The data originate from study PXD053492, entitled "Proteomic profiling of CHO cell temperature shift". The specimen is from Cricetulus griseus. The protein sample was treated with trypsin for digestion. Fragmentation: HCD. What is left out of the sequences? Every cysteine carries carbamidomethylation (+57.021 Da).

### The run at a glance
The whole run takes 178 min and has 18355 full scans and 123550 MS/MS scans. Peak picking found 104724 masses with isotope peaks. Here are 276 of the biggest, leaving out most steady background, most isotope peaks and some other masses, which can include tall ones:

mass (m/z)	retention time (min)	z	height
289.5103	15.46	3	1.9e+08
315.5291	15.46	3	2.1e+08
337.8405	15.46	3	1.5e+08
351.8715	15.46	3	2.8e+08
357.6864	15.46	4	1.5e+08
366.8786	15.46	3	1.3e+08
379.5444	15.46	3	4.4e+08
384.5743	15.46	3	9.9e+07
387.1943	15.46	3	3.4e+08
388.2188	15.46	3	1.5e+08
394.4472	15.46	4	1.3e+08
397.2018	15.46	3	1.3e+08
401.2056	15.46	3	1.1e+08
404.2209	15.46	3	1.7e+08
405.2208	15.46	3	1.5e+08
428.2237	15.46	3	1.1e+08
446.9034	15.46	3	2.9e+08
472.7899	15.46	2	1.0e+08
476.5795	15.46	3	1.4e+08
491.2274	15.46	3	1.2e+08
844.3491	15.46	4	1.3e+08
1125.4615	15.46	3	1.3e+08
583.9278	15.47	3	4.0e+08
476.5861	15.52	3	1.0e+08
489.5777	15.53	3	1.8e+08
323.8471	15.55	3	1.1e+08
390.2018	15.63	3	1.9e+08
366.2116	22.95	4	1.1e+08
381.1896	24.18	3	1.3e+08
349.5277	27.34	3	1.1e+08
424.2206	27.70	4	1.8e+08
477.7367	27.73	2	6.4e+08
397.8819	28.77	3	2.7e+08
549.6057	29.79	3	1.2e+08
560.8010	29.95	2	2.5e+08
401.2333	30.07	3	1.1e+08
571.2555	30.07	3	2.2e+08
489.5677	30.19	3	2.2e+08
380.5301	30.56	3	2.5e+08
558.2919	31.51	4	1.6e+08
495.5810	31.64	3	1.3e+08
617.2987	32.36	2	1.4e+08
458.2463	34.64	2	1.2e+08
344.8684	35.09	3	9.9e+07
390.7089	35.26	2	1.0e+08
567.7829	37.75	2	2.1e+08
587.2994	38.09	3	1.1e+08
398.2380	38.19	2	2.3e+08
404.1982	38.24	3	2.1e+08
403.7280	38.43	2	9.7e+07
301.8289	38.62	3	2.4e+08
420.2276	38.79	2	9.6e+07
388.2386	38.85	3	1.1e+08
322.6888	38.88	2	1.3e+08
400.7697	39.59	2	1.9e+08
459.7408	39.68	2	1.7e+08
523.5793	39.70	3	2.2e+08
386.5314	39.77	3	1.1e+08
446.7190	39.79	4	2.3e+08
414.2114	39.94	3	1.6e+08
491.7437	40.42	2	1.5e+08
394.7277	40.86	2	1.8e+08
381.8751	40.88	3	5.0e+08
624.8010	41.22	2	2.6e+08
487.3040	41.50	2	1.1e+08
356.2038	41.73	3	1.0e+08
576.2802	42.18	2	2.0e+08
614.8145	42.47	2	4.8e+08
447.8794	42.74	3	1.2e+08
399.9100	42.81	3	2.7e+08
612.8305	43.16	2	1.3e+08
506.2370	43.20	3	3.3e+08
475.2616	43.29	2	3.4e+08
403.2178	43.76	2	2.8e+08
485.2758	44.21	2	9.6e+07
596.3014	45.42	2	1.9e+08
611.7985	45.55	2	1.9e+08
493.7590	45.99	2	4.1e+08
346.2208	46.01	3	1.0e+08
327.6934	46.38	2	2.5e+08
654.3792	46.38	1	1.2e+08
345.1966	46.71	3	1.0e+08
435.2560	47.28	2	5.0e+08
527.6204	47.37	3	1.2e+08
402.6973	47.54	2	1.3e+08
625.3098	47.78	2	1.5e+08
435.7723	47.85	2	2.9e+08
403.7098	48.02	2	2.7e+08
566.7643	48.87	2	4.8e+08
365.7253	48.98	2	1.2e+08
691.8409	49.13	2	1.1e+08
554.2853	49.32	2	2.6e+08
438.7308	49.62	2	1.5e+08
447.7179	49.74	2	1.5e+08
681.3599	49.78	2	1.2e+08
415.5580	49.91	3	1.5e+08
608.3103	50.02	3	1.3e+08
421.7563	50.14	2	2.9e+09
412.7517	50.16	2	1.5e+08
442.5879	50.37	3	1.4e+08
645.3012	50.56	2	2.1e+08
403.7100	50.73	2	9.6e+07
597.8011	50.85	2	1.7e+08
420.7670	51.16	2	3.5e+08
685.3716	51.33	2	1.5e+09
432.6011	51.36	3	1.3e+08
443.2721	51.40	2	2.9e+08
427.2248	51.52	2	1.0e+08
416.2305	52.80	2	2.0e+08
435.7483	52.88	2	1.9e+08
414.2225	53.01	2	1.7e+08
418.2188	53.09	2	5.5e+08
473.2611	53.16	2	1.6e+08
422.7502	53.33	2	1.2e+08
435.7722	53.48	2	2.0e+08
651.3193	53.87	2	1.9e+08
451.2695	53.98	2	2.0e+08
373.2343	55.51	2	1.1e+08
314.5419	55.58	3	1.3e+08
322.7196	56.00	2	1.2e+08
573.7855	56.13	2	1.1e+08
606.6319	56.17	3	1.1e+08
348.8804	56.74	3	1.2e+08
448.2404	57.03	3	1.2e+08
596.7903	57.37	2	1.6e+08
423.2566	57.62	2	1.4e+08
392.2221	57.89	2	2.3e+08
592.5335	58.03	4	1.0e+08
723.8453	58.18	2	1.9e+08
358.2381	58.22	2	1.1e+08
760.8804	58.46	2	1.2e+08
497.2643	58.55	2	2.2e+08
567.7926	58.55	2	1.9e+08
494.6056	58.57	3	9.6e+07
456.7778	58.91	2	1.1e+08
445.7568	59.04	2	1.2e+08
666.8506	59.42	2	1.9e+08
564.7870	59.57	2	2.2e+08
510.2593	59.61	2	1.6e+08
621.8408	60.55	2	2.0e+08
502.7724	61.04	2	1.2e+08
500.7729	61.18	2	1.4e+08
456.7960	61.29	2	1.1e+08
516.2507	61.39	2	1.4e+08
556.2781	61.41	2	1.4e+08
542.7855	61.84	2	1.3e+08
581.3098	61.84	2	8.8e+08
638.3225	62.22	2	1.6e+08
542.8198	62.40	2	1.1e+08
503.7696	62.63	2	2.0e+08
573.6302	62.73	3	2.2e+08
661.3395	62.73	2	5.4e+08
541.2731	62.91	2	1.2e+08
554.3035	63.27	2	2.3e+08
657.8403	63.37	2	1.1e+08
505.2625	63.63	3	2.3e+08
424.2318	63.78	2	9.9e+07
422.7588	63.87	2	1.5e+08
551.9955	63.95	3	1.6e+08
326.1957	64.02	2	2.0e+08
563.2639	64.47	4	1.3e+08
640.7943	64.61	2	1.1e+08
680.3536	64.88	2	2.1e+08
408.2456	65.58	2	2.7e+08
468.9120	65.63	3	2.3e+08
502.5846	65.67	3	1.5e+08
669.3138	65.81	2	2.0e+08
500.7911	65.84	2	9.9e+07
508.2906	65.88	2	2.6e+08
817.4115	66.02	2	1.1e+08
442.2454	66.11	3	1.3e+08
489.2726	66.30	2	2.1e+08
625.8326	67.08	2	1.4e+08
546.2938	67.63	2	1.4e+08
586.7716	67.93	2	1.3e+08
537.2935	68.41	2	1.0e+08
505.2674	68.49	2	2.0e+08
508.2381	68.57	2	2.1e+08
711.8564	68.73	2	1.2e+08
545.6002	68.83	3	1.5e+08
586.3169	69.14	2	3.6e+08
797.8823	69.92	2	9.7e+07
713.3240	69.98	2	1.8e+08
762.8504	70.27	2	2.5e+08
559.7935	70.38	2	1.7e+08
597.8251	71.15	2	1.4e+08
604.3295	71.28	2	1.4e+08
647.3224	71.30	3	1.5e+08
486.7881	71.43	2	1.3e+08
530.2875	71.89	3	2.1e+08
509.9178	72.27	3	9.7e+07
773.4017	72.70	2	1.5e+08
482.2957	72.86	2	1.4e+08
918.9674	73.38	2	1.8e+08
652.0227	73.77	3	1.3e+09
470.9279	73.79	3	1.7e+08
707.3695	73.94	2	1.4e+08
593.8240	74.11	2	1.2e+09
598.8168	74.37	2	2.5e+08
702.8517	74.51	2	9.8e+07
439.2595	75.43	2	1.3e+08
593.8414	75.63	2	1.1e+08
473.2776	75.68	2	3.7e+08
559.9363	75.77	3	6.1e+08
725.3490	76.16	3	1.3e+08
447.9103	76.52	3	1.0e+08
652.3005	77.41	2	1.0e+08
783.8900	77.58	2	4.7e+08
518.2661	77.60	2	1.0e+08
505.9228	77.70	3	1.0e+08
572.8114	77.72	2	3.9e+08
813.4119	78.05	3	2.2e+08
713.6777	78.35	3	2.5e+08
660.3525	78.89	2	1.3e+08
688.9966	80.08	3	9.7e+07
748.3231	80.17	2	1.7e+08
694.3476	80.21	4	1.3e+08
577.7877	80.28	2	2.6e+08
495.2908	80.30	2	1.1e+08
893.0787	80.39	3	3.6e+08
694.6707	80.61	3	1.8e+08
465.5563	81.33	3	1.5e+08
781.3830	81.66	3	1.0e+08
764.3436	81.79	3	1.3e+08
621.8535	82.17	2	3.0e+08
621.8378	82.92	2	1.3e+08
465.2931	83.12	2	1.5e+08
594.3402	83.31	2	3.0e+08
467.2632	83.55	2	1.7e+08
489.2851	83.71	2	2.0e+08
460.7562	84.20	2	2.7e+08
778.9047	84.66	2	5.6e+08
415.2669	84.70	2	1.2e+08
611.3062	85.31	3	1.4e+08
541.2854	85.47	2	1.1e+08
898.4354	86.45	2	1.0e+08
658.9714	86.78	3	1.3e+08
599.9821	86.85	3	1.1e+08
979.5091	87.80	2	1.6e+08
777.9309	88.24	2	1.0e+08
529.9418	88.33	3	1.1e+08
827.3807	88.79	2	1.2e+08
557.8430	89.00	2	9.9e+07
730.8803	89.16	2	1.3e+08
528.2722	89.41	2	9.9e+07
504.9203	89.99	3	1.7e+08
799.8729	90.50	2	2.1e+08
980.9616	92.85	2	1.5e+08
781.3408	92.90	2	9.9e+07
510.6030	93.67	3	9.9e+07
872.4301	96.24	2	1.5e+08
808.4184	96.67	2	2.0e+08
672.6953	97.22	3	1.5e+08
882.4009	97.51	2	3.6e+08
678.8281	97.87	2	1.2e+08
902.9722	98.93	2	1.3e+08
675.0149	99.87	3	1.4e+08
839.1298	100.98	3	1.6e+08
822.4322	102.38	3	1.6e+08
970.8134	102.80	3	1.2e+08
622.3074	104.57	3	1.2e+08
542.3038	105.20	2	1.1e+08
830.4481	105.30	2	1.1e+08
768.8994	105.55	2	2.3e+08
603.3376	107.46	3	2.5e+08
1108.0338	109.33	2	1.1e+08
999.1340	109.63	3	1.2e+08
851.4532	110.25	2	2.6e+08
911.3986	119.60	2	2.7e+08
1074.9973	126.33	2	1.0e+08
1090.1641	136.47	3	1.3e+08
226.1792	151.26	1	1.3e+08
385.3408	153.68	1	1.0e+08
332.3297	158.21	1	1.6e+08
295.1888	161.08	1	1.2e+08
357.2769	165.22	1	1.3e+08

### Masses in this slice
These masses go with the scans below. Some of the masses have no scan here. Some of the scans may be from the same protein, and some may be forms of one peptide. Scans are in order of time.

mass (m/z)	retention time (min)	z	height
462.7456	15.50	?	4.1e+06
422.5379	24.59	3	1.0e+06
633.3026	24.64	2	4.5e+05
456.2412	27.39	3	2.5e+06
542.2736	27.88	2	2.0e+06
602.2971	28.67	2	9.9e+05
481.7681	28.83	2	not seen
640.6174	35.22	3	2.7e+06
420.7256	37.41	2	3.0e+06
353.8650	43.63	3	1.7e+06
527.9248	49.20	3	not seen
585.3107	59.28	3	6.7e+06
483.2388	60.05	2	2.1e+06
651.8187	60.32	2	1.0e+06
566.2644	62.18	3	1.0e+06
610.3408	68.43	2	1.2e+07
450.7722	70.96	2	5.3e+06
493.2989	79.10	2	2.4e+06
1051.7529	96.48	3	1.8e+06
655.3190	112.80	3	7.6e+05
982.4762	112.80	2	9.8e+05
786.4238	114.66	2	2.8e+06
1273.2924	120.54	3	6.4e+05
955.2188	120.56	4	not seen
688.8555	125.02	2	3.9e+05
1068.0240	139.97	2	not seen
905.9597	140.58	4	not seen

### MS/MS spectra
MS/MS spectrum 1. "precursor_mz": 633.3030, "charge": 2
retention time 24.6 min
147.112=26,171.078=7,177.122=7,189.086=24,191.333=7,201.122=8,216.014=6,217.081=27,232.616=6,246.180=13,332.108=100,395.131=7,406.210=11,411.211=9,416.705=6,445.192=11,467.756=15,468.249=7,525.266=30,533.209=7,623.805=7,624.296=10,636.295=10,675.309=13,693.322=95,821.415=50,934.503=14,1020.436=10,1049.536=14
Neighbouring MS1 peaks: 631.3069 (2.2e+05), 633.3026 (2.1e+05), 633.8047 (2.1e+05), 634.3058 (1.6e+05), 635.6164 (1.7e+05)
Assignment: SEDLKGTECVK 0.99
Labelled peaks: 332.108 -> b3 | 693.322 -> y6 | 821.415 -> y7 | 525.266 -> y9(2+) | 217.081 -> b2 | 147.112 -> y1 | 189.086 -> a2 | 467.756 -> y8(2+) | 1049.536 -> y9 | 934.503 -> y8 | 246.180 -> y2 | 675.309 -> y6-H2O | 445.192 -> b4 | 406.210 -> y3 | 624.296 -> parent-H2O(2+) | 636.295 -> y5 | 1020.436 -> b9 | 411.211 -> y7(2+)

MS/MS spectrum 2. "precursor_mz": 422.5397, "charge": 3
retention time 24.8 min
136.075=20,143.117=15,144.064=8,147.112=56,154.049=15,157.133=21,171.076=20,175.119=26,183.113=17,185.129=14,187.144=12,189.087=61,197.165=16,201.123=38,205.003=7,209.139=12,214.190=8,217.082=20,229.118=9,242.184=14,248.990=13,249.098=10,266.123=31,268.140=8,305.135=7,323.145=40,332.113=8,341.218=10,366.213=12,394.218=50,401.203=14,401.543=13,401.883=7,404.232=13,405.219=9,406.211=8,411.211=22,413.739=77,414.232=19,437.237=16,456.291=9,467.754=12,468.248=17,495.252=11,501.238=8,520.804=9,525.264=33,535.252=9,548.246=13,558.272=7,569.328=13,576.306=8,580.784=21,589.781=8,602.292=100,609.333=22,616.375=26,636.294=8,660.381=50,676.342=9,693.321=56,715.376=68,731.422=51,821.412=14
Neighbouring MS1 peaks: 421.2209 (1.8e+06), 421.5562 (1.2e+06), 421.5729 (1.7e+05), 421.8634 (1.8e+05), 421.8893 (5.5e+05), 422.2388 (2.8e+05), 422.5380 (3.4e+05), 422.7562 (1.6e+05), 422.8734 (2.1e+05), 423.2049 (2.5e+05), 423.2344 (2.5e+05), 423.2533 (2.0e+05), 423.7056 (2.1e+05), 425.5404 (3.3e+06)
The same neutral mass as scan 1, at another charge and at about the same time. The peaks in common include scan 1's y1, y3, y5, y6, y7, y7(2+), y8(2+) and y9(2+).
Assignment: SEDLKGTECVK 0.99
Labelled peaks: 189.087 -> a2 | 693.321 -> y6 | 147.112 -> y1 | 525.264 -> y9(2+) | 411.211 -> y7(2+) | 580.784 -> y10-H2O(2+) | 217.082 -> b2 | 414.232 -> internal DLKG | 821.412 -> y7 | 467.754 -> y8(2+) | 535.252 -> y4 | 589.781 -> y10(2+) | 406.211 -> y3 | 636.294 -> y5 | 332.113 -> b3

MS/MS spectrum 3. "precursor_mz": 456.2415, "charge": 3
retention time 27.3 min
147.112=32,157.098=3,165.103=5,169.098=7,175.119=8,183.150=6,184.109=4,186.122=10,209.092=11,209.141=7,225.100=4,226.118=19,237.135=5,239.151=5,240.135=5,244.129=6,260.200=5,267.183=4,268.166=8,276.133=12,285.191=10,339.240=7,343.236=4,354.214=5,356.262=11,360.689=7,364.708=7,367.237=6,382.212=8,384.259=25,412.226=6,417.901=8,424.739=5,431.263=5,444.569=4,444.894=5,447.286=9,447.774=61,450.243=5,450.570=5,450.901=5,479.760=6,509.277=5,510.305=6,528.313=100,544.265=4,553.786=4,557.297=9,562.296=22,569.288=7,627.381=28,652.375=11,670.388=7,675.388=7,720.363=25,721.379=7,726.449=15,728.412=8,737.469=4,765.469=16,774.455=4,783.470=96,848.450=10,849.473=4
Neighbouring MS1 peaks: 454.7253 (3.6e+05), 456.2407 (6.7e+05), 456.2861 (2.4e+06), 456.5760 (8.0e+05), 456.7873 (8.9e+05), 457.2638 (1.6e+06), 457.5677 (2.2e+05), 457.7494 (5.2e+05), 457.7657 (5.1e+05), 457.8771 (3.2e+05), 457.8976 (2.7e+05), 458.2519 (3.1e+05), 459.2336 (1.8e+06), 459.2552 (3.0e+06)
Assignment: DKFQKPNTFNK 0.99
Labelled peaks: 147.112 -> y1 | 720.363 -> y6 | 562.296 -> y9(2+) | 226.118 -> b2-H2O | 848.450 -> y7 | 417.901 -> y10(3+) | 360.689 -> y6(2+) | 479.760 -> y8-H2O(2+) | 244.129 -> b2 | 424.739 -> y7(2+) | 450.243 -> parent-H2O(3+) | 450.570 -> parent-NH3(3+) | 450.901 -> parent-NH3(3+)+i | 509.277 -> y4 | 553.786 -> b9(2+)
Another precursor seems to contribute: KGVVPGGGLK, 2+, precursor 456.28. Ions: 186.122 -> b2 | 260.200 -> y2 | 285.191 -> b3 | 384.259 -> b4 | 431.263 -> y5 | 528.313 -> y6 | 627.381 -> y7 | 652.375 -> b8 | 726.449 -> y8 | 783.470 -> y9

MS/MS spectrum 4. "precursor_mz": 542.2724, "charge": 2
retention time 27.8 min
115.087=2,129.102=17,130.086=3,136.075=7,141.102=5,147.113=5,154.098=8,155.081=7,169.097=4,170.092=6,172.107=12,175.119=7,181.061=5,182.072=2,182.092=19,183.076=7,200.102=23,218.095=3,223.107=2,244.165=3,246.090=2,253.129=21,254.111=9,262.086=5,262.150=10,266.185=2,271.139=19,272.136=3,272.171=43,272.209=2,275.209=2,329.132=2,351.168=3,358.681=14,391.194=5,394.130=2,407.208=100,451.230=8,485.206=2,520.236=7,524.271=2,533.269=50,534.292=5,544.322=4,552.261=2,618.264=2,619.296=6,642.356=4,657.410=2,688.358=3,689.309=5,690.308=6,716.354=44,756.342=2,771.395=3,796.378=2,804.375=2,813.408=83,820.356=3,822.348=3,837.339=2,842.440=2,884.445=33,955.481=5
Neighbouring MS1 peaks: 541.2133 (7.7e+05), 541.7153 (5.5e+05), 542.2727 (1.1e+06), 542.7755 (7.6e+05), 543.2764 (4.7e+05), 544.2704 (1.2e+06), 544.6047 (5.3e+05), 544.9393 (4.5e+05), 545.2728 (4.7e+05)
Assignment: QAAPPVEESR 0.99
Labelled peaks: 407.208 -> y7(2+) | 813.408 -> y7 | 533.269 -> parent-H2O(2+) | 716.354 -> y6 | 884.445 -> y8 | 200.102 -> b2 | 253.129 -> b3-H2O | 271.139 -> b3 | 182.092 -> b2-H2O | 358.681 -> y6(2+) | 172.107 -> a2 | 262.150 -> y2 | 254.111 -> b3-NH3 | 183.076 -> b2-NH3 | 520.236 -> y4 | 175.119 -> y1 | 955.481 -> y9 | 391.194 -> y3 | 141.102 -> internal AP-CO | 169.097 -> internal AP | 351.168 -> b4-NH3 | 796.378 -> y7-NH3 | 552.261 -> internal PPVEE

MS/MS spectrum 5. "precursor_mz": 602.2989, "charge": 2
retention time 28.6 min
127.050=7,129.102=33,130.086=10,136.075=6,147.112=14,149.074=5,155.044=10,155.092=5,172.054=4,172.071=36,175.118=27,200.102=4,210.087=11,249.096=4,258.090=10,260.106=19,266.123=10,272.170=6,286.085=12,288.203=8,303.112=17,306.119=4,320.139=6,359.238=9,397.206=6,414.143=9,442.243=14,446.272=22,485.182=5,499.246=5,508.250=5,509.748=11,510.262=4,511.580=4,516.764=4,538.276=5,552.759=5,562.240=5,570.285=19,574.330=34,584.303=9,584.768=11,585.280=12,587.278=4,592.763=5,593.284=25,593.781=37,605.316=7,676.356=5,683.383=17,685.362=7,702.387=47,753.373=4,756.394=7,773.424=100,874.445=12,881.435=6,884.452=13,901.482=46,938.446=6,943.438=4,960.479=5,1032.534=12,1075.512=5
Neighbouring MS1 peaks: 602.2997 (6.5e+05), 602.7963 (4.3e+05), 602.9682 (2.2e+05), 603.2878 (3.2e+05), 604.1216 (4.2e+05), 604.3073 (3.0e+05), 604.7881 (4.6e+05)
Assignment: GNMQAQQSAIR 0.99
Labelled peaks: 773.424 -> y7 | 702.387 -> y6 | 901.482 -> y8 | 593.781 -> parent-NH3(2+) | 172.071 -> b2 | 574.330 -> y5 | 175.118 -> y1 | 446.272 -> y4 | 260.106 -> internal MQ | 303.112 -> b3 | 442.243 -> y8-H2O(2+) | 884.452 -> y8-NH3 | 286.085 -> b3-NH3 | 155.044 -> b2-NH3 | 359.238 -> y3 | 414.143 -> b4-NH3 | 288.203 -> y2 | 756.394 -> y7-NH3 | 685.362 -> y6-NH3 | 508.250 -> y9-NH3(2+) | 485.182 -> b5-NH3 | 200.102 -> internal QA | 516.764 -> y9(2+)

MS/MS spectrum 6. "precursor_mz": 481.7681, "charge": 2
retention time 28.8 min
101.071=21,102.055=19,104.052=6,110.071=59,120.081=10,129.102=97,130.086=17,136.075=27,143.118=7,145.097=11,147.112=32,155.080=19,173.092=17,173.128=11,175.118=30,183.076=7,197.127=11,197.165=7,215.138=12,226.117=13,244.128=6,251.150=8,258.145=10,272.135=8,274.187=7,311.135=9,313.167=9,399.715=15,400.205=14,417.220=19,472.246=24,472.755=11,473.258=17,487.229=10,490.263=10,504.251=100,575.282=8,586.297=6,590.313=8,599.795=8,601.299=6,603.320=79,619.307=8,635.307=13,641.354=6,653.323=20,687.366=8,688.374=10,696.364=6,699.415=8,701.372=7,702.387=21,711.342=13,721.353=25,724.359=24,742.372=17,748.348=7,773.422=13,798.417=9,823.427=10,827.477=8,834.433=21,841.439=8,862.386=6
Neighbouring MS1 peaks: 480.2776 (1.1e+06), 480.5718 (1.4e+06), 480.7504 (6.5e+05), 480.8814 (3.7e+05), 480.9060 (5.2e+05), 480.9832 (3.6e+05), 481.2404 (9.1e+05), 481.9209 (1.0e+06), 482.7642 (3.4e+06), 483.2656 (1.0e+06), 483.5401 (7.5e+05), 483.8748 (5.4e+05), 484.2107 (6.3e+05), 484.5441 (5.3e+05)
Assignment: KLMSDLQK 0.99
Labelled peaks: 129.102 -> y1-H2O | 147.112 -> y1 | 721.353 -> y6 | 101.071 -> imm. Q | 834.433 -> y7 | 473.258 -> parent-NH3(2+) | 130.086 -> y1-NH3 | 399.715 -> b7-H2O(2+) | 400.205 -> b7-NH3(2+) | 688.374 -> b6 | 258.145 -> y2-NH3 | 798.417 -> b7-H2O | 590.313 -> y5 | 575.282 -> b5 | 104.052 -> imm. M
Another precursor seems to contribute: EAQDKVAVVSQNR, 3+, precursor 481.92. Ions: 175.118 -> y1 | 417.220 -> y3 | 504.251 -> y4 | 603.320 -> y5 | 702.387 -> y6 | 742.372 -> b7 | 773.422 -> y7 | 841.439 -> b8

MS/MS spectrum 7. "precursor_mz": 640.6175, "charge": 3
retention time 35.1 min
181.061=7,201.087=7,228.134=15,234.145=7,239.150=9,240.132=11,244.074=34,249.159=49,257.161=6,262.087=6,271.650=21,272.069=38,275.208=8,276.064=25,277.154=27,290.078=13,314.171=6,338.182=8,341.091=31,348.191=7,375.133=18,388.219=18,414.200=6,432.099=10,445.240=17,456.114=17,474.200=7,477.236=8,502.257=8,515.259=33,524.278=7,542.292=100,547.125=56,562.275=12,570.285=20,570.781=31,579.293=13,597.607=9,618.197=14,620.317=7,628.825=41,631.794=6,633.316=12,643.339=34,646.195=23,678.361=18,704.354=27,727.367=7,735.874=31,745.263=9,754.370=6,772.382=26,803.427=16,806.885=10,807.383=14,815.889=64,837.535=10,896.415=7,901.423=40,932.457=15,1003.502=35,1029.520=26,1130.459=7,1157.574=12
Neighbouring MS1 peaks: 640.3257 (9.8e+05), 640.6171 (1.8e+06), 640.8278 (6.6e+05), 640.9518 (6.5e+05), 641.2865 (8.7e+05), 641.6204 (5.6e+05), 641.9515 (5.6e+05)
Assignment: ECCDVVQKEETPGPGSK 0.99
Labelled peaks: 542.292 -> y6 | 815.889 -> y15(2+) | 547.125 -> b4-H2O | 628.825 -> y12(2+) | 901.423 -> y9 | 272.069 -> b2-H2O | 643.339 -> y7 | 515.259 -> y10(2+) | 570.781 -> y11-NH3(2+) | 735.874 -> y14(2+) | 772.382 -> y8 | 1029.520 -> y10 | 276.064 -> internal CD | 646.195 -> b5-H2O | 271.650 -> y6(2+) | 570.285 -> y11-H2O(2+) | 375.133 -> internal CDV | 388.219 -> y4 | 678.361 -> y13(2+) | 445.240 -> y5 | 228.134 -> internal VQ | 807.383 -> y15-NH3(2+) | 579.293 -> y11(2+) | 290.078 -> b2 | 1157.574 -> y11 | 432.099 -> b3-H2O | 806.885 -> y15-H2O(2+) | 745.263 -> b6-H2O | 597.607 -> y16(3+) | 620.317 -> y12-NH3(2+) | 1130.459 -> b9-H2O | 234.145 -> y2 | 727.367 -> y14-NH3(2+) | 474.200 -> internal CDVV | 524.278 -> y6-H2O | 262.087 -> a2 | 257.161 -> internal QK | 754.370 -> y8-H2O | 314.171 -> internal DVV
Another precursor seems to contribute: YLAEVAAGDDKK, 2+, precursor 640.33. Ions: 275.208 -> y2 | 277.154 -> b2 | 348.191 -> b3 | 477.236 -> b4 | 633.316 -> y6 | 704.354 -> y7 | 803.427 -> y8 | 1003.502 -> y10

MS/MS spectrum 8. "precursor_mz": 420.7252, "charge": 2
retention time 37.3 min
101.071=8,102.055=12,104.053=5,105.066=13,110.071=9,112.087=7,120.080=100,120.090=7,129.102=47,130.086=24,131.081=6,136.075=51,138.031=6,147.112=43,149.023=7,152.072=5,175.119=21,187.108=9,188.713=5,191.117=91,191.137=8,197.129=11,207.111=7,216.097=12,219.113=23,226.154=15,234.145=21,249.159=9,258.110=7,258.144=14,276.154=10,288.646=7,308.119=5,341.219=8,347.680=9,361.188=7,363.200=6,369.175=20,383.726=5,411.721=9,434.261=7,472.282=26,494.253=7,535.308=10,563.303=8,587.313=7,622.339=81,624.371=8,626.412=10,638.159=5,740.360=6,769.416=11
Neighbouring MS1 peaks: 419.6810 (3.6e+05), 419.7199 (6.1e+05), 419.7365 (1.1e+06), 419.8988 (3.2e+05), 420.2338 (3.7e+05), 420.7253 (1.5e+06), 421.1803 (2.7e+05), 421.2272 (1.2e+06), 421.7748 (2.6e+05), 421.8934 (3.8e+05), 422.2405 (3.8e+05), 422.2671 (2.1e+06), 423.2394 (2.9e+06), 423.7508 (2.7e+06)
Assignment: AFSTSISK 0.99
Labelled peaks: 120.080 -> imm. F | 191.117 -> a2 | 622.339 -> y6 | 129.102 -> y1-H2O | 147.112 -> y1 | 130.086 -> y1-NH3 | 219.113 -> b2 | 234.145 -> y2 | 769.416 -> y7 | 535.308 -> y5 | 411.721 -> parent-H2O(2+) | 434.261 -> y4

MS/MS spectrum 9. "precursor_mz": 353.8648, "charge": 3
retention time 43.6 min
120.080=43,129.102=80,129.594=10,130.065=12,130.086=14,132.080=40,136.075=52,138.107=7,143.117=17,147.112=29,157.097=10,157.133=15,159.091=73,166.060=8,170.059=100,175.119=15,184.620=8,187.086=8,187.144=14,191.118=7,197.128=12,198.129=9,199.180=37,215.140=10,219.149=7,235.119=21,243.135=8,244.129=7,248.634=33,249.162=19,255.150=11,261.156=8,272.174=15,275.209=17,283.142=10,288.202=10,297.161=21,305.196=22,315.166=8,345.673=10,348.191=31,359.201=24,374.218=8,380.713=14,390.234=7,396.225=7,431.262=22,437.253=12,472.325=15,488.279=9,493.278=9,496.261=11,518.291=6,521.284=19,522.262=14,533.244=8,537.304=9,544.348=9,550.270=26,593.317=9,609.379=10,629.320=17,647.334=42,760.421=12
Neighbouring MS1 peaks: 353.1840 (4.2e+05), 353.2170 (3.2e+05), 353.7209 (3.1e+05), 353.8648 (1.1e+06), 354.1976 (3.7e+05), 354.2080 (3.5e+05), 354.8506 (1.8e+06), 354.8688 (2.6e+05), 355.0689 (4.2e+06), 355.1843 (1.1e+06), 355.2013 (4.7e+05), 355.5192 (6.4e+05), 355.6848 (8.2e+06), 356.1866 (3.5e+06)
Assignment: WLIEQDKK 0.99
Labelled peaks: 129.102 -> y1-H2O | 159.091 -> imm. W | 647.334 -> y5 | 348.191 -> parent-NH3(3+) | 147.112 -> y1 | 629.320 -> y5-H2O | 275.209 -> y2 | 272.174 -> a2 | 130.086 -> y1-NH3 | 380.713 -> y6(2+) | 760.421 -> y6 | 437.253 -> y7(2+) | 129.594 -> y2-NH3(2+) | 315.166 -> y5-H2O(2+) | 390.234 -> y3 | 138.107 -> y2(2+) | 518.291 -> y4

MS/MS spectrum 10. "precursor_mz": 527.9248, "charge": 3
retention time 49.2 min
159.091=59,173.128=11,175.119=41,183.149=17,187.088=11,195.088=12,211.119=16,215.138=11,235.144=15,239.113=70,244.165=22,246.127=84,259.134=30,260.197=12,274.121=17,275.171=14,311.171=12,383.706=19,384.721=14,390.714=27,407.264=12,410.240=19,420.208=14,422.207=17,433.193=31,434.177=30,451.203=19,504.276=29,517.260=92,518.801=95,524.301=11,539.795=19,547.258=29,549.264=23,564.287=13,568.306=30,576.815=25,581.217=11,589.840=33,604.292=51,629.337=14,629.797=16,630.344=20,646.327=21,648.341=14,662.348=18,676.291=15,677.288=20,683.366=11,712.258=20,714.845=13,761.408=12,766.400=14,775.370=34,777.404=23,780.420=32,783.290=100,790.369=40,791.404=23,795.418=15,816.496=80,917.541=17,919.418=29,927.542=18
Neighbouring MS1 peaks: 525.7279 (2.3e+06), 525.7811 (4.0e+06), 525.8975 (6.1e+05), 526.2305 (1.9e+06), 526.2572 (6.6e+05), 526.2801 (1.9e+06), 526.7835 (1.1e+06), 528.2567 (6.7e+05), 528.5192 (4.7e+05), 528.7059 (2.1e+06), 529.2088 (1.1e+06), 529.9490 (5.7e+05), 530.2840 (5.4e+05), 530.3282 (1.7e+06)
Assignment: QNAHIVEWSPSGEK 0.99
Labelled peaks: 517.260 -> y5 | 159.091 -> imm. W | 604.292 -> y6 | 790.369 -> y7 | 775.370 -> b7-NH3 | 433.193 -> b4-H2O | 434.177 -> b4-NH3 | 259.134 -> y5(2+) | 547.258 -> b5-NH3 | 919.418 -> y8 | 646.327 -> b6-NH3 | 451.203 -> b4 | 420.208 -> y4 | 564.287 -> b5

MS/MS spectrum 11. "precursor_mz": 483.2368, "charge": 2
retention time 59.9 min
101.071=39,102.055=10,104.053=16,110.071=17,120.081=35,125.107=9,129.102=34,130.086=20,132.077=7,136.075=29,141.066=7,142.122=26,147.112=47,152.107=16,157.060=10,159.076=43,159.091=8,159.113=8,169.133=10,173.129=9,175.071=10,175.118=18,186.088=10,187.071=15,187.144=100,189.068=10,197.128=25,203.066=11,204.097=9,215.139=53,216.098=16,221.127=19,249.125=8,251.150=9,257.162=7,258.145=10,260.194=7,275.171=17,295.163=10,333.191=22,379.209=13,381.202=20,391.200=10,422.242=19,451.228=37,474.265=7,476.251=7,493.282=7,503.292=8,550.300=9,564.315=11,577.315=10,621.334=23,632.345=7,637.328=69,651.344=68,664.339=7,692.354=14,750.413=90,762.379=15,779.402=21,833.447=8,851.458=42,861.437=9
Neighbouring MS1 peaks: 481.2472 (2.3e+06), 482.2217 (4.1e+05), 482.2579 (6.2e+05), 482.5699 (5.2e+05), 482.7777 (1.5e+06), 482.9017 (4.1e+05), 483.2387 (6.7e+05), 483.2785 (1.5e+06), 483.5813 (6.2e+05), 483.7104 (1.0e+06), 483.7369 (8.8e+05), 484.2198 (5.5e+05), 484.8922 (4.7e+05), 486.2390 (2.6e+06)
Assignment: DAQSIFER 0.98
Labelled peaks: 651.344 -> y5 | 159.076 -> a2 | 101.071 -> imm. Q | 451.228 -> y3 | 120.081 -> imm. F | 779.402 -> y6 | 381.202 -> y6-H2O(2+) | 175.118 -> y1 | 187.071 -> b2 | 762.379 -> y6-NH3 | 564.315 -> y4 | 102.055 -> imm. E | 476.251 -> internal QSIF

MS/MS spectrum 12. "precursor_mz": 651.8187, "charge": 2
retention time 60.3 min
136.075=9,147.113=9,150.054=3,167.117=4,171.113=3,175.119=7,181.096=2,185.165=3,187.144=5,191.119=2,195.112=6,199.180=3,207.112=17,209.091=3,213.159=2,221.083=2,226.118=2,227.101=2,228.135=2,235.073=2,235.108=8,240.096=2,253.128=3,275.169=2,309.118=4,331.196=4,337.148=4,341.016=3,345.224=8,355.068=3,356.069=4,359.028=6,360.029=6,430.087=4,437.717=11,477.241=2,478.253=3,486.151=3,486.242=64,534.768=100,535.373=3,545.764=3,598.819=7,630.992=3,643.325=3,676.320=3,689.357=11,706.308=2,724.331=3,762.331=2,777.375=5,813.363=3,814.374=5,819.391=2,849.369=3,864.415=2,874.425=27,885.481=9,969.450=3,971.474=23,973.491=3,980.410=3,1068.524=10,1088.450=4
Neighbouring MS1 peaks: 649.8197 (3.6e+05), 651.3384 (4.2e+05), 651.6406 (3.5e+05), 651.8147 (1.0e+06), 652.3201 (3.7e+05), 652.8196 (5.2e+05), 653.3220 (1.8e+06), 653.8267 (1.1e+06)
Assignment: SFPPPTSEDGLR 0.99
Labelled peaks: 534.768 -> y10(2+) | 486.242 -> y9(2+) | 874.425 -> y8 | 971.474 -> y9 | 207.112 -> a2 | 437.717 -> y8(2+) | 1068.524 -> y10 | 235.108 -> b2 | 345.224 -> y3 | 175.119 -> y1 | 195.112 -> internal PP | 777.375 -> y7 | 167.117 -> internal PP-CO | 676.320 -> y6 | 171.113 -> internal GL | 477.241 -> y9-H2O(2+)

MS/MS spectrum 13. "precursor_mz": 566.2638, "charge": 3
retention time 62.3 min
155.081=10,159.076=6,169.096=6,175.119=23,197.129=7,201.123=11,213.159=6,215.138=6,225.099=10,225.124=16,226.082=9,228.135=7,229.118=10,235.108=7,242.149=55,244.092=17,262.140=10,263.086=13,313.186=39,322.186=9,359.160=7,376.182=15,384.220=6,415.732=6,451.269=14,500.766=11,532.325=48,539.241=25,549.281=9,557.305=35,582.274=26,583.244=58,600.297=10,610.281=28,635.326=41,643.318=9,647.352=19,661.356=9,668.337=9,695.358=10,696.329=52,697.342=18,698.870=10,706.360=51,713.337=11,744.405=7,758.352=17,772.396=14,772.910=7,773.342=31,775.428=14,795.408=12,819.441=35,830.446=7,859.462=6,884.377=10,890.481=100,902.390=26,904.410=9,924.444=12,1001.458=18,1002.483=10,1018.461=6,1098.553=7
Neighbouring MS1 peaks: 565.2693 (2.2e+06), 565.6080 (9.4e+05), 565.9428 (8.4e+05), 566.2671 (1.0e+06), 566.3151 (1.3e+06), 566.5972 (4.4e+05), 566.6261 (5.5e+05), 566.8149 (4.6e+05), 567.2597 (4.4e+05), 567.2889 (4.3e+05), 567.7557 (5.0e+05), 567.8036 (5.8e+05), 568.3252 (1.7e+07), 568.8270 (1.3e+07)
Assignment: HSEASAIVEYAYNDK 0.99
Labelled peaks: 583.244 -> b6 | 696.329 -> b7 | 773.342 -> y6 | 610.281 -> y5 | 902.390 -> y7 | 539.241 -> y4 | 1001.458 -> y8 | 376.182 -> y3 | 795.408 -> b8 | 924.444 -> b9 | 225.099 -> b2 | 884.377 -> y7-H2O | 262.140 -> y2 | 668.337 -> a7 | 359.160 -> y3-NH3

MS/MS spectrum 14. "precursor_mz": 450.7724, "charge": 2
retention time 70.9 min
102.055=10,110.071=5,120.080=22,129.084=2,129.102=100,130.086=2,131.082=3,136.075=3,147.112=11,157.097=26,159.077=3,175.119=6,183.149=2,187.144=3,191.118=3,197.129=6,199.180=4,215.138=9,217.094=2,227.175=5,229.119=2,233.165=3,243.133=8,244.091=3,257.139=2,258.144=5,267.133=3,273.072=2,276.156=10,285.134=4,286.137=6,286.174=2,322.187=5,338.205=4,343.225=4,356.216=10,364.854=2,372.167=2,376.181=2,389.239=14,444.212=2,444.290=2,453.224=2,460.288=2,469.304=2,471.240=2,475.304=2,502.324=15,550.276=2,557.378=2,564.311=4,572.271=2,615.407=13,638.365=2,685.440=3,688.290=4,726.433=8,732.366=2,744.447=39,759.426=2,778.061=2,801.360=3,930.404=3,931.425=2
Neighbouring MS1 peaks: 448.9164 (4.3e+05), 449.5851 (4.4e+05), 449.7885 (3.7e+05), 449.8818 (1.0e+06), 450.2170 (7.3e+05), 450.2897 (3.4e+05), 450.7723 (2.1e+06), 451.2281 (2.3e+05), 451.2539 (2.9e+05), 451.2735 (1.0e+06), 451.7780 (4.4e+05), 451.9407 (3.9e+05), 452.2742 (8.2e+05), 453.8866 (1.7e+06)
Assignment: GVEILLEK 0.99
Labelled peaks: 129.102 -> a2 | 744.447 -> y6 | 157.097 -> b2 | 502.324 -> y4 | 389.239 -> y3 | 615.407 -> y5 | 147.112 -> y1 | 276.156 -> y2 | 356.216 -> internal EIL | 102.055 -> imm. E | 215.138 -> internal EI-CO | 243.133 -> internal EI | 726.433 -> y6-H2O | 286.137 -> b3 | 258.144 -> a3 | 227.175 -> internal IL | 199.180 -> internal IL-CO | 338.205 -> internal EIL-H2O | 469.304 -> internal EILL | 229.119 -> internal VE | 130.086 -> y1-NH3

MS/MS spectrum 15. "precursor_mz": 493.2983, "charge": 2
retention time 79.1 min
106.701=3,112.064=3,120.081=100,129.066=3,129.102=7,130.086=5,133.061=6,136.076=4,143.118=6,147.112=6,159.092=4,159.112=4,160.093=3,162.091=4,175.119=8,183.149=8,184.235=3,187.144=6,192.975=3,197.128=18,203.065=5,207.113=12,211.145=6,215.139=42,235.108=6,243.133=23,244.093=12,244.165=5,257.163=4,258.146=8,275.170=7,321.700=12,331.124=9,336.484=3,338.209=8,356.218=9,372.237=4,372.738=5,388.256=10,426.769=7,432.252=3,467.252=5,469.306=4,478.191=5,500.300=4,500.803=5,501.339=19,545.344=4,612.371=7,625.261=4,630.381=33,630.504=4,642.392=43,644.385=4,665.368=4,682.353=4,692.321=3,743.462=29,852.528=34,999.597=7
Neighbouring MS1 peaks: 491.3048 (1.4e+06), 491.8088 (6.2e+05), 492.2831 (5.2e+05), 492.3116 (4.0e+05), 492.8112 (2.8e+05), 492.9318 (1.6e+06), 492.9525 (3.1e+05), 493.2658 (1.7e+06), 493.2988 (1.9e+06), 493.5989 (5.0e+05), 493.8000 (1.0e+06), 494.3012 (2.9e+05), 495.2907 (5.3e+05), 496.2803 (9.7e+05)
Assignment: EIIELLQK 0.99
Labelled peaks: 215.139 -> a2 | 630.381 -> y5 | 743.462 -> y6 | 243.133 -> b2 | 501.339 -> y4 | 388.256 -> y3 | 356.218 -> b3 | 258.146 -> y2-NH3 | 338.209 -> b3-H2O | 612.371 -> y5-H2O | 129.102 -> y1-H2O | 275.170 -> y2 | 147.112 -> y1 | 467.252 -> b4-H2O | 130.086 -> y1-NH3 | 257.163 -> y2-H2O | 372.237 -> y6(2+)
Another precursor seems to contribute: FSDQFPLPLKER, 3+, precursor 492.93. Ions: 175.119 -> y1 | 235.108 -> b2 | 432.252 -> y3 | 478.191 -> b4 | 625.261 -> b5 | 642.392 -> y5 | 852.528 -> y7 | 999.597 -> y8

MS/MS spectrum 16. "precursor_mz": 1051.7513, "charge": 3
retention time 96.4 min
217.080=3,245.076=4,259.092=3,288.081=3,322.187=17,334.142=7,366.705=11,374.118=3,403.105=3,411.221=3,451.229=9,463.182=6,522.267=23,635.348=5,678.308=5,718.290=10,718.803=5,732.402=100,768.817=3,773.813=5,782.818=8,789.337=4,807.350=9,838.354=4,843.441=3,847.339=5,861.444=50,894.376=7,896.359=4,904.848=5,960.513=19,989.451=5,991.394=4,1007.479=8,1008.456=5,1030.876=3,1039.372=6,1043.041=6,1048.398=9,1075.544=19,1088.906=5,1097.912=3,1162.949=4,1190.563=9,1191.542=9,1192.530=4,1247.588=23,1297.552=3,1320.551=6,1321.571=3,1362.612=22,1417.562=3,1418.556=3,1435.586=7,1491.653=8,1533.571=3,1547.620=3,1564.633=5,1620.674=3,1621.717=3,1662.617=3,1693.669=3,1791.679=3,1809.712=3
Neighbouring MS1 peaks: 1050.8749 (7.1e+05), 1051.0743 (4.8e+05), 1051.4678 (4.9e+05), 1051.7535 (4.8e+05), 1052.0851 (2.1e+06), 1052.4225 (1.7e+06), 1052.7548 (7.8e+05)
Assignment: FGEESKESLS[Phospho]DEDEEDGDDVEPIAEFR 0.90
Labelled peaks: 732.402 -> y6 | 861.444 -> y7 | 1247.588 -> y11 | 522.267 -> y4 | 1362.612 -> y12 | 1075.544 -> y9 | 960.513 -> y8 | 322.187 -> y2 | 366.705 -> y6(2+) | 718.290 -> b13-H3PO4(2+) | 1190.563 -> y10 | 1048.398 -> b19-H3PO4(2+) | 451.229 -> y3 | 807.350 -> b7 | 1491.653 -> y13 | 782.818 -> b14-H3PO4(2+) | 1007.479 -> b9 | 894.376 -> b8 | 1435.586 -> b13-H3PO4 | 334.142 -> b3 | 463.182 -> b4 | 1320.551 -> b12-H3PO4 | 678.308 -> b6 | 989.451 -> b9-H2O | 904.848 -> b16-H3PO4(2+) | 1564.633 -> b14-H3PO4 | 635.348 -> y5 | 847.339 -> b15-H3PO4(2+) | 245.076 -> internal DE | 789.337 -> b7-H2O | 1097.912 -> b20-H3PO4(2+) | 259.092 -> internal EE | 374.118 -> internal EDE | 843.441 -> y7-H2O | 411.221 -> internal EPIA | 288.081 -> internal DGD | 1533.571 -> b13 | 217.080 -> internal ES | 1662.617 -> b14 | 1693.669 -> b15-H3PO4

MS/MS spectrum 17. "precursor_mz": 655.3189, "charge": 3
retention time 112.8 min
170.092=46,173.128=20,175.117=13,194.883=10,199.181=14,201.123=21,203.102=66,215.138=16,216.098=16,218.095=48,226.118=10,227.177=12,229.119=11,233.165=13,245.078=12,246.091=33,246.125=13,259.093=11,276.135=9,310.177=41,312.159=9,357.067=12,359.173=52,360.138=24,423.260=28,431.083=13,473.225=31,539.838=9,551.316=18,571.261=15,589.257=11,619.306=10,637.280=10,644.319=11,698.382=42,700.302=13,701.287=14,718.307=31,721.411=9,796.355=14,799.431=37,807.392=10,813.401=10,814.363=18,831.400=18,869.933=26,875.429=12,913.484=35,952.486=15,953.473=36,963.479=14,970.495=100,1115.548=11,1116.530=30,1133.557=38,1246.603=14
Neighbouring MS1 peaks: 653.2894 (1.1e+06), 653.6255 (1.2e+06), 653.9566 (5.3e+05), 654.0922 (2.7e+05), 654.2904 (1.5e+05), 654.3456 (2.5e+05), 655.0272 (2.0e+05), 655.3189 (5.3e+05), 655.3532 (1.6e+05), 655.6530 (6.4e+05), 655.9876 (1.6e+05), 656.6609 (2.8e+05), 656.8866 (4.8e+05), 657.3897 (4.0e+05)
Assignment: NMLTEELYGNTFQLYK 0.99
Labelled peaks: 970.495 -> y8 | 359.173 -> b3 | 218.095 -> a2 | 698.382 -> y5 | 310.177 -> y2 | 1133.557 -> y9 | 799.431 -> y6 | 953.473 -> y8-NH3 | 913.484 -> y7 | 246.091 -> b2 | 473.225 -> internal LTEE | 718.307 -> b6 | 1116.530 -> y9-NH3 | 423.260 -> y3 | 360.138 -> internal TEE | 551.316 -> y4 | 814.363 -> b7-NH3 | 831.400 -> b7 | 215.138 -> internal LT | 216.098 -> internal NT | 571.261 -> b5-H2O | 952.486 -> y8-H2O | 701.287 -> b6-NH3 | 700.302 -> b6-H2O | 589.257 -> b5 | 259.093 -> internal EE | 1115.548 -> y9-H2O | 276.135 -> internal FQ

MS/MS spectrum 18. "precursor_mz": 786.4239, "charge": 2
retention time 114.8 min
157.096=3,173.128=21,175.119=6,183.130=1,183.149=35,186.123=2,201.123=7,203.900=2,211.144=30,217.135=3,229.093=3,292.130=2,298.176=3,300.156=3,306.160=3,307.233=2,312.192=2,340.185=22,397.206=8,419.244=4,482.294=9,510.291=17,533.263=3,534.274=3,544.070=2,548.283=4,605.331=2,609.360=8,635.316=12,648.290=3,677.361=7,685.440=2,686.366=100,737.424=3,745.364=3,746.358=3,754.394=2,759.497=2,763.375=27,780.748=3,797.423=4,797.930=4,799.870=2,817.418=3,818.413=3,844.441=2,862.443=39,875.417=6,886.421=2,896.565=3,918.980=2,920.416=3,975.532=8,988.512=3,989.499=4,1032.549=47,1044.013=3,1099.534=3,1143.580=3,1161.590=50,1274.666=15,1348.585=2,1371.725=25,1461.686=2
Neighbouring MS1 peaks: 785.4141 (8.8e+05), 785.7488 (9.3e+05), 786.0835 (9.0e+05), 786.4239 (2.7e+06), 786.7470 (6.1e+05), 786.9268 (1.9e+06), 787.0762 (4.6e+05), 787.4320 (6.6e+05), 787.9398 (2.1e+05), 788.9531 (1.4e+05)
Assignment: SIPLEGLVQSELMR 0.99
Labelled peaks: 686.366 -> y12(2+) | 1161.590 -> y10 | 1032.549 -> y9 | 862.443 -> y7 | 183.149 -> internal IP-CO | 211.144 -> internal IP | 763.375 -> y6 | 1371.725 -> y12 | 340.185 -> internal PLE | 173.128 -> a2 | 510.291 -> internal PLEGL | 1274.666 -> y11 | 635.316 -> y5 | 975.532 -> y8 | 609.360 -> internal PLEGLV | 397.206 -> internal PLEG | 677.361 -> y12-H2O(2+) | 201.123 -> b2 | 175.119 -> y1 | 548.283 -> y4 | 419.244 -> y3 | 1143.580 -> y10-H2O | 306.160 -> y2 | 300.156 -> internal LEG | 298.176 -> b3 | 745.364 -> y6-H2O | 844.441 -> y7-H2O

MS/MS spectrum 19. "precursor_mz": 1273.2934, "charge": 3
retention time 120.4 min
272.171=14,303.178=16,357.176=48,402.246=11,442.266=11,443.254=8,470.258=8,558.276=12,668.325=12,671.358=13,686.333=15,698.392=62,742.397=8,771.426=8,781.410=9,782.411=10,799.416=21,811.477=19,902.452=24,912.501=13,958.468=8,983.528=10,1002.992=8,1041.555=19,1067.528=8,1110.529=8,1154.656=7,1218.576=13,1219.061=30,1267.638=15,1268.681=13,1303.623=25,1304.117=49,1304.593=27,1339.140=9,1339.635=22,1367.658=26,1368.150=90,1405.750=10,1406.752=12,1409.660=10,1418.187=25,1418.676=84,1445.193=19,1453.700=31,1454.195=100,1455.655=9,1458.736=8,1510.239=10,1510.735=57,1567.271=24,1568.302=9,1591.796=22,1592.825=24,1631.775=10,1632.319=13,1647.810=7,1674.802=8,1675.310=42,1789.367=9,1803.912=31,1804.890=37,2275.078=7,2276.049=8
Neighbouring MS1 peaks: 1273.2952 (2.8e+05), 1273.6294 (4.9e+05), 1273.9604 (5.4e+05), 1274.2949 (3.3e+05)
Assignment: LQDISELLATGAGLSESEAEPDGEHNITELPQAVAGR 0.99
Labelled peaks: 1454.195 -> y29(2+)+i | 698.392 -> y7 | 1304.117 -> y25(2+)+i | 357.176 -> b3 | 1803.912 -> y17 | 1453.700 -> y29(2+) | 1367.658 -> y27(2+) | 1303.623 -> y25(2+) | 1418.187 -> y28(2+) | 902.452 -> y17(2+) | 1339.635 -> y26(2+)+i | 1591.796 -> y15 | 799.416 -> b7 | 1041.555 -> y10 | 1445.193 -> y29-NH3(2+) | 811.477 -> y8 | 303.178 -> y3 | 1267.638 -> parent-NH3(3+) | 686.333 -> b6 | 1218.576 -> y23(2+) | 1268.681 -> y12 | 912.501 -> b8 | 1406.752 -> y13+i | 668.325 -> b6-H2O | 402.246 -> y4 | 442.266 -> a4 | 1405.750 -> y13 | 1409.660 -> y28-NH3(2+) | 1510.239 -> y30(2+) | 983.528 -> b9 | 781.410 -> b7-H2O | 1339.140 -> y26(2+) | 1110.529 -> y21(2+) | 771.426 -> a7 | 1674.802 -> y33(2+) | 958.468 -> y18-NH3(2+) | 470.258 -> b4 | 1154.656 -> y11

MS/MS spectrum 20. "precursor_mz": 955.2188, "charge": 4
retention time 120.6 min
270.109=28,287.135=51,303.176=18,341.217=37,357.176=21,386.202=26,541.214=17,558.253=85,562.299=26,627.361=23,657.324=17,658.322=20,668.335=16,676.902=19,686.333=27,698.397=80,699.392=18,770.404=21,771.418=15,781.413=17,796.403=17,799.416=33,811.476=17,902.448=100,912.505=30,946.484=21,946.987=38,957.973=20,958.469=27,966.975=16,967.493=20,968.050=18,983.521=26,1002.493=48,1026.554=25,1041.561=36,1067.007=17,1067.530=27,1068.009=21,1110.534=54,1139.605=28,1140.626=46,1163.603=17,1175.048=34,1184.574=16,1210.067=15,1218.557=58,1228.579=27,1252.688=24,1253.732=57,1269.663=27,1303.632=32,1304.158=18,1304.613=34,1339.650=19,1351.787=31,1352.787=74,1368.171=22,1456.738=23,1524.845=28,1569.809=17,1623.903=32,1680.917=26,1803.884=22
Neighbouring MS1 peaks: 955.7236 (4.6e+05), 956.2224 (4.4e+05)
The same neutral mass as scan 19, at another charge and at about the same time. Shared peaks include that scan's y7, y8, y10, y17, y17(2+), y21(2+), y23(2+) and y25(2+).
Assignment: LQDISELLATGAGLSESEAEPDGEHNITELPQAVAGR 0.99
Labelled peaks: 902.448 -> y17(2+) | 698.397 -> y7 | 1218.557 -> y23(2+) | 1110.534 -> y21(2+) | 287.135 -> internal TGAG | 1002.493 -> y19(2+) | 1041.561 -> y10 | 1175.048 -> y22(2+) | 799.416 -> b7 | 1303.632 -> y25(2+) | 912.505 -> b8 | 270.109 -> internal PDG | 1269.663 -> b13 | 958.469 -> y18-NH3(2+) | 686.333 -> b6 | 1803.884 -> y17 | 357.176 -> b3 | 957.973 -> y18-H2O(2+) | 303.176 -> y3 | 781.413 -> b7-H2O | 811.476 -> y8 | 1067.007 -> y20(2+) | 796.403 -> y15(2+) | 668.335 -> b6-H2O | 966.975 -> y18(2+) | 771.418 -> a7 | 1210.067 -> y23-NH3(2+)

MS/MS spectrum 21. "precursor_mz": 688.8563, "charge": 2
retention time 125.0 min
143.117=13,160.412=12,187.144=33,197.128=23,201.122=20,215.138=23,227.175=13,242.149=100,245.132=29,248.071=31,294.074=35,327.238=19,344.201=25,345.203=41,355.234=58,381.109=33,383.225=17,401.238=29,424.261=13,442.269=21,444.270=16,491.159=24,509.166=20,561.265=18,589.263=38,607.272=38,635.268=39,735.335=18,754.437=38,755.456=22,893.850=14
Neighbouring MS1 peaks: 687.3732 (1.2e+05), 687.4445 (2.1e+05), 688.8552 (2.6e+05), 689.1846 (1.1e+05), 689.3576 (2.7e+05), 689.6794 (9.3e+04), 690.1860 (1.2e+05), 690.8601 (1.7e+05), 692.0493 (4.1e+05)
Assignment: GAIILSSLLQSCD 0.99
Labelled peaks: 242.149 -> b3 | 355.234 -> b4 | 294.074 -> y2 | 381.109 -> y3 | 401.238 -> internal ILSS | 491.159 -> y4-H2O | 755.456 -> b8 | 442.269 -> internal SLLQ | 509.166 -> y4 | 327.238 -> a4 | 735.335 -> y6

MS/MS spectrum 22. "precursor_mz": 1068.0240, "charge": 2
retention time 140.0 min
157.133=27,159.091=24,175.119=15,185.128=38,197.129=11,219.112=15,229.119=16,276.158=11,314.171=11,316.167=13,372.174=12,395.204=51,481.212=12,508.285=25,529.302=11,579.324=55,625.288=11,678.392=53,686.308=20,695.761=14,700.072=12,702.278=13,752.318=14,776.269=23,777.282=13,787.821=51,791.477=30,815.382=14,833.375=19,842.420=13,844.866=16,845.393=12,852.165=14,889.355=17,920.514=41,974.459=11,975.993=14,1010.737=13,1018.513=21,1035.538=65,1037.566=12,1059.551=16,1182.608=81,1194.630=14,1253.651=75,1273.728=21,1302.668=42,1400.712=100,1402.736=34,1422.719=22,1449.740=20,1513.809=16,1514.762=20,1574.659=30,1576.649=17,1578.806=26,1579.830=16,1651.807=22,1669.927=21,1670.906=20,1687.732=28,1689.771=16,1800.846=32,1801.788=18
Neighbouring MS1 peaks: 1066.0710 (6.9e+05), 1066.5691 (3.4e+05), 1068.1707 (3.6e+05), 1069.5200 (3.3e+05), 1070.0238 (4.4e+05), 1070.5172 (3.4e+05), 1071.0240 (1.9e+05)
Assignment: VPTWSDFPSWAMELLVEK 0.45
Labelled peaks: 1302.668 -> y11 | 159.091 -> imm. W | 1651.807 -> y14 | 1018.513 -> y17(2+) | 686.308 -> b6 | 1449.740 -> y12 | 833.375 -> b7 | 815.382 -> b7-H2O | 276.158 -> y2 | 197.129 -> b2

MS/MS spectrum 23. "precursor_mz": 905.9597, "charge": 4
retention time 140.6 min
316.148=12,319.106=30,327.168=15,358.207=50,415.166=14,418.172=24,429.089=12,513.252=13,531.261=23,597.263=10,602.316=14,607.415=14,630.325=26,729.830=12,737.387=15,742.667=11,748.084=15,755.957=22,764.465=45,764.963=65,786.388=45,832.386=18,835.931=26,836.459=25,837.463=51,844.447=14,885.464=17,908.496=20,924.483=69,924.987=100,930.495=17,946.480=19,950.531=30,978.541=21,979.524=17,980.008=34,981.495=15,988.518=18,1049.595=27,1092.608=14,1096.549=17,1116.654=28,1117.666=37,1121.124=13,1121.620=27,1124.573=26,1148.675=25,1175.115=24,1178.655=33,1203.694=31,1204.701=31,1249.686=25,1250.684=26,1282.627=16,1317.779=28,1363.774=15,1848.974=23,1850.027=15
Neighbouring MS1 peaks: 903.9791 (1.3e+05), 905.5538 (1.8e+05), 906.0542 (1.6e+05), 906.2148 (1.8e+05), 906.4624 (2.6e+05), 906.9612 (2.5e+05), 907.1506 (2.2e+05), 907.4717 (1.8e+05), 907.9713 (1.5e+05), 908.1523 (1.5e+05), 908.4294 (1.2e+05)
Assignment: SACVLVSDILGSATGDVQPAMDAIASLAAVELHPGGK 0.90
Labelled peaks: 924.987 -> y19(2+)+i | 924.483 -> y19(2+) | 358.207 -> y4 | 980.008 -> y20-NH3(2+) | 1178.655 -> y12 | 319.106 -> b3 | 630.325 -> b6 | 1250.684 -> y13+i | 1249.686 -> y13 | 836.459 -> y8 | 418.172 -> b4 | 531.261 -> b5 | 978.541 -> y10 | 832.386 -> b8 | 988.518 -> y20(2+) | 930.495 -> y29(3+) | 979.524 -> y20-H2O(2+) | 737.387 -> y7 | 415.166 -> internal PAMD | 513.252 -> b5-H2O | 316.148 -> internal SDI

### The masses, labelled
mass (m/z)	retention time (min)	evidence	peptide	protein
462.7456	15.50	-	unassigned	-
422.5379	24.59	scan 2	SEDLKGTECVK	Zfr
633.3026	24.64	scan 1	SEDLKGTECVK	Zfr
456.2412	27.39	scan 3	DKFQKPNTFNK	Pum3
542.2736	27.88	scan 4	QAAPPVEESR	Tmx4
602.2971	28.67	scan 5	GNMQAQQSAIR	Peter pan homolog (A0A8C2M7D9)
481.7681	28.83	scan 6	KLMSDLQK	Pum3
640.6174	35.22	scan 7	ECCDVVQKEETPGPGSK	Pak1ip1
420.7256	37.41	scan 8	AFSTSISK	Farsa
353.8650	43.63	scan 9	WLIEQDKK	Pum3
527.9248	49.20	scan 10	QNAHIVEWSPSGEK	Pak1ip1
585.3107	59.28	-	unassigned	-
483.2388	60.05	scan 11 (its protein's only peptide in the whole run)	DAQSIFER	E3 ubiquitin-protein ligase RNF113A (G3HNI2) (rests on one peptide)
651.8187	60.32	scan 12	SFPPPTSEDGLR	Clns1a
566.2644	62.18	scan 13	HSEASAIVEYAYNDK	Pum3
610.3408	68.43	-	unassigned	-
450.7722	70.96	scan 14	GVEILLEK	Pum3
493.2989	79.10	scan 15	EIIELLQK	Pum3
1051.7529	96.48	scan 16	FGEESKESLS[Phospho]DEDEEDGDDVEPIAEFR	Clns1a
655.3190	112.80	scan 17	NMLTEELYGNTFQLYK	Pum3
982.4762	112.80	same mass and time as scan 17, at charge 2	NMLTEELYGNTFQLYK	Pum3
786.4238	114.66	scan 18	SIPLEGLVQSELMR	Farsa
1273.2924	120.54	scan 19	LQDISELLATGAGLSESEAEPDGEHNITELPQAVAGR	Peter pan homolog (A0A8C2M7D9)
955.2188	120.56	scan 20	LQDISELLATGAGLSESEAEPDGEHNITELPQAVAGR	Peter pan homolog (A0A8C2M7D9)
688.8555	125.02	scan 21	GAIILSSLLQSCD	Pum3
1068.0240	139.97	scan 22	VPTWSDFPSWAMELLVEK (only a guess)	Zfr, if the peptide is right
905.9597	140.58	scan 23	SACVLVSDILGSATGDVQPAMDAIASLAAVELHPGGK	Pum3

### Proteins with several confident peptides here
- Scans 3, 6, 9, 13, 14, 15, 17, 21 and 23: 9 peptides of Pumilio homolog 3 (Pum3, A0A9J7GRI4). These scans cover residues 94-104, 171-178, 262-276, 283-298, 471-478, 520-556, 574-581, 613-625 and 652-659 of its 662 residues.
- Scans 5, 19 and 20: 2 peptides of Peter pan homolog (LOC100772531, A0A8C2M7D9). These scans cover residues 224-271 of its 469 residues.
- Scans 7 and 10: 2 peptides of p21-activated protein kinase-interacting protein 1 (Pak1ip1, G3HST8). These scans cover residues 165-178 and 333-349 of its 385 residues.
- Scans 8 and 18: 2 peptides of Phenylalanine--tRNA ligase alpha subunit (Farsa, G3HCX7). These scans cover residues 83-96 and 180-187 of its 508 residues.
- Scans 12 and 16: 2 peptides of Methylosome subunit pICln (Clns1a, G3I5E0). These scans cover residues 6-17 and 86-112 of its 236 residues.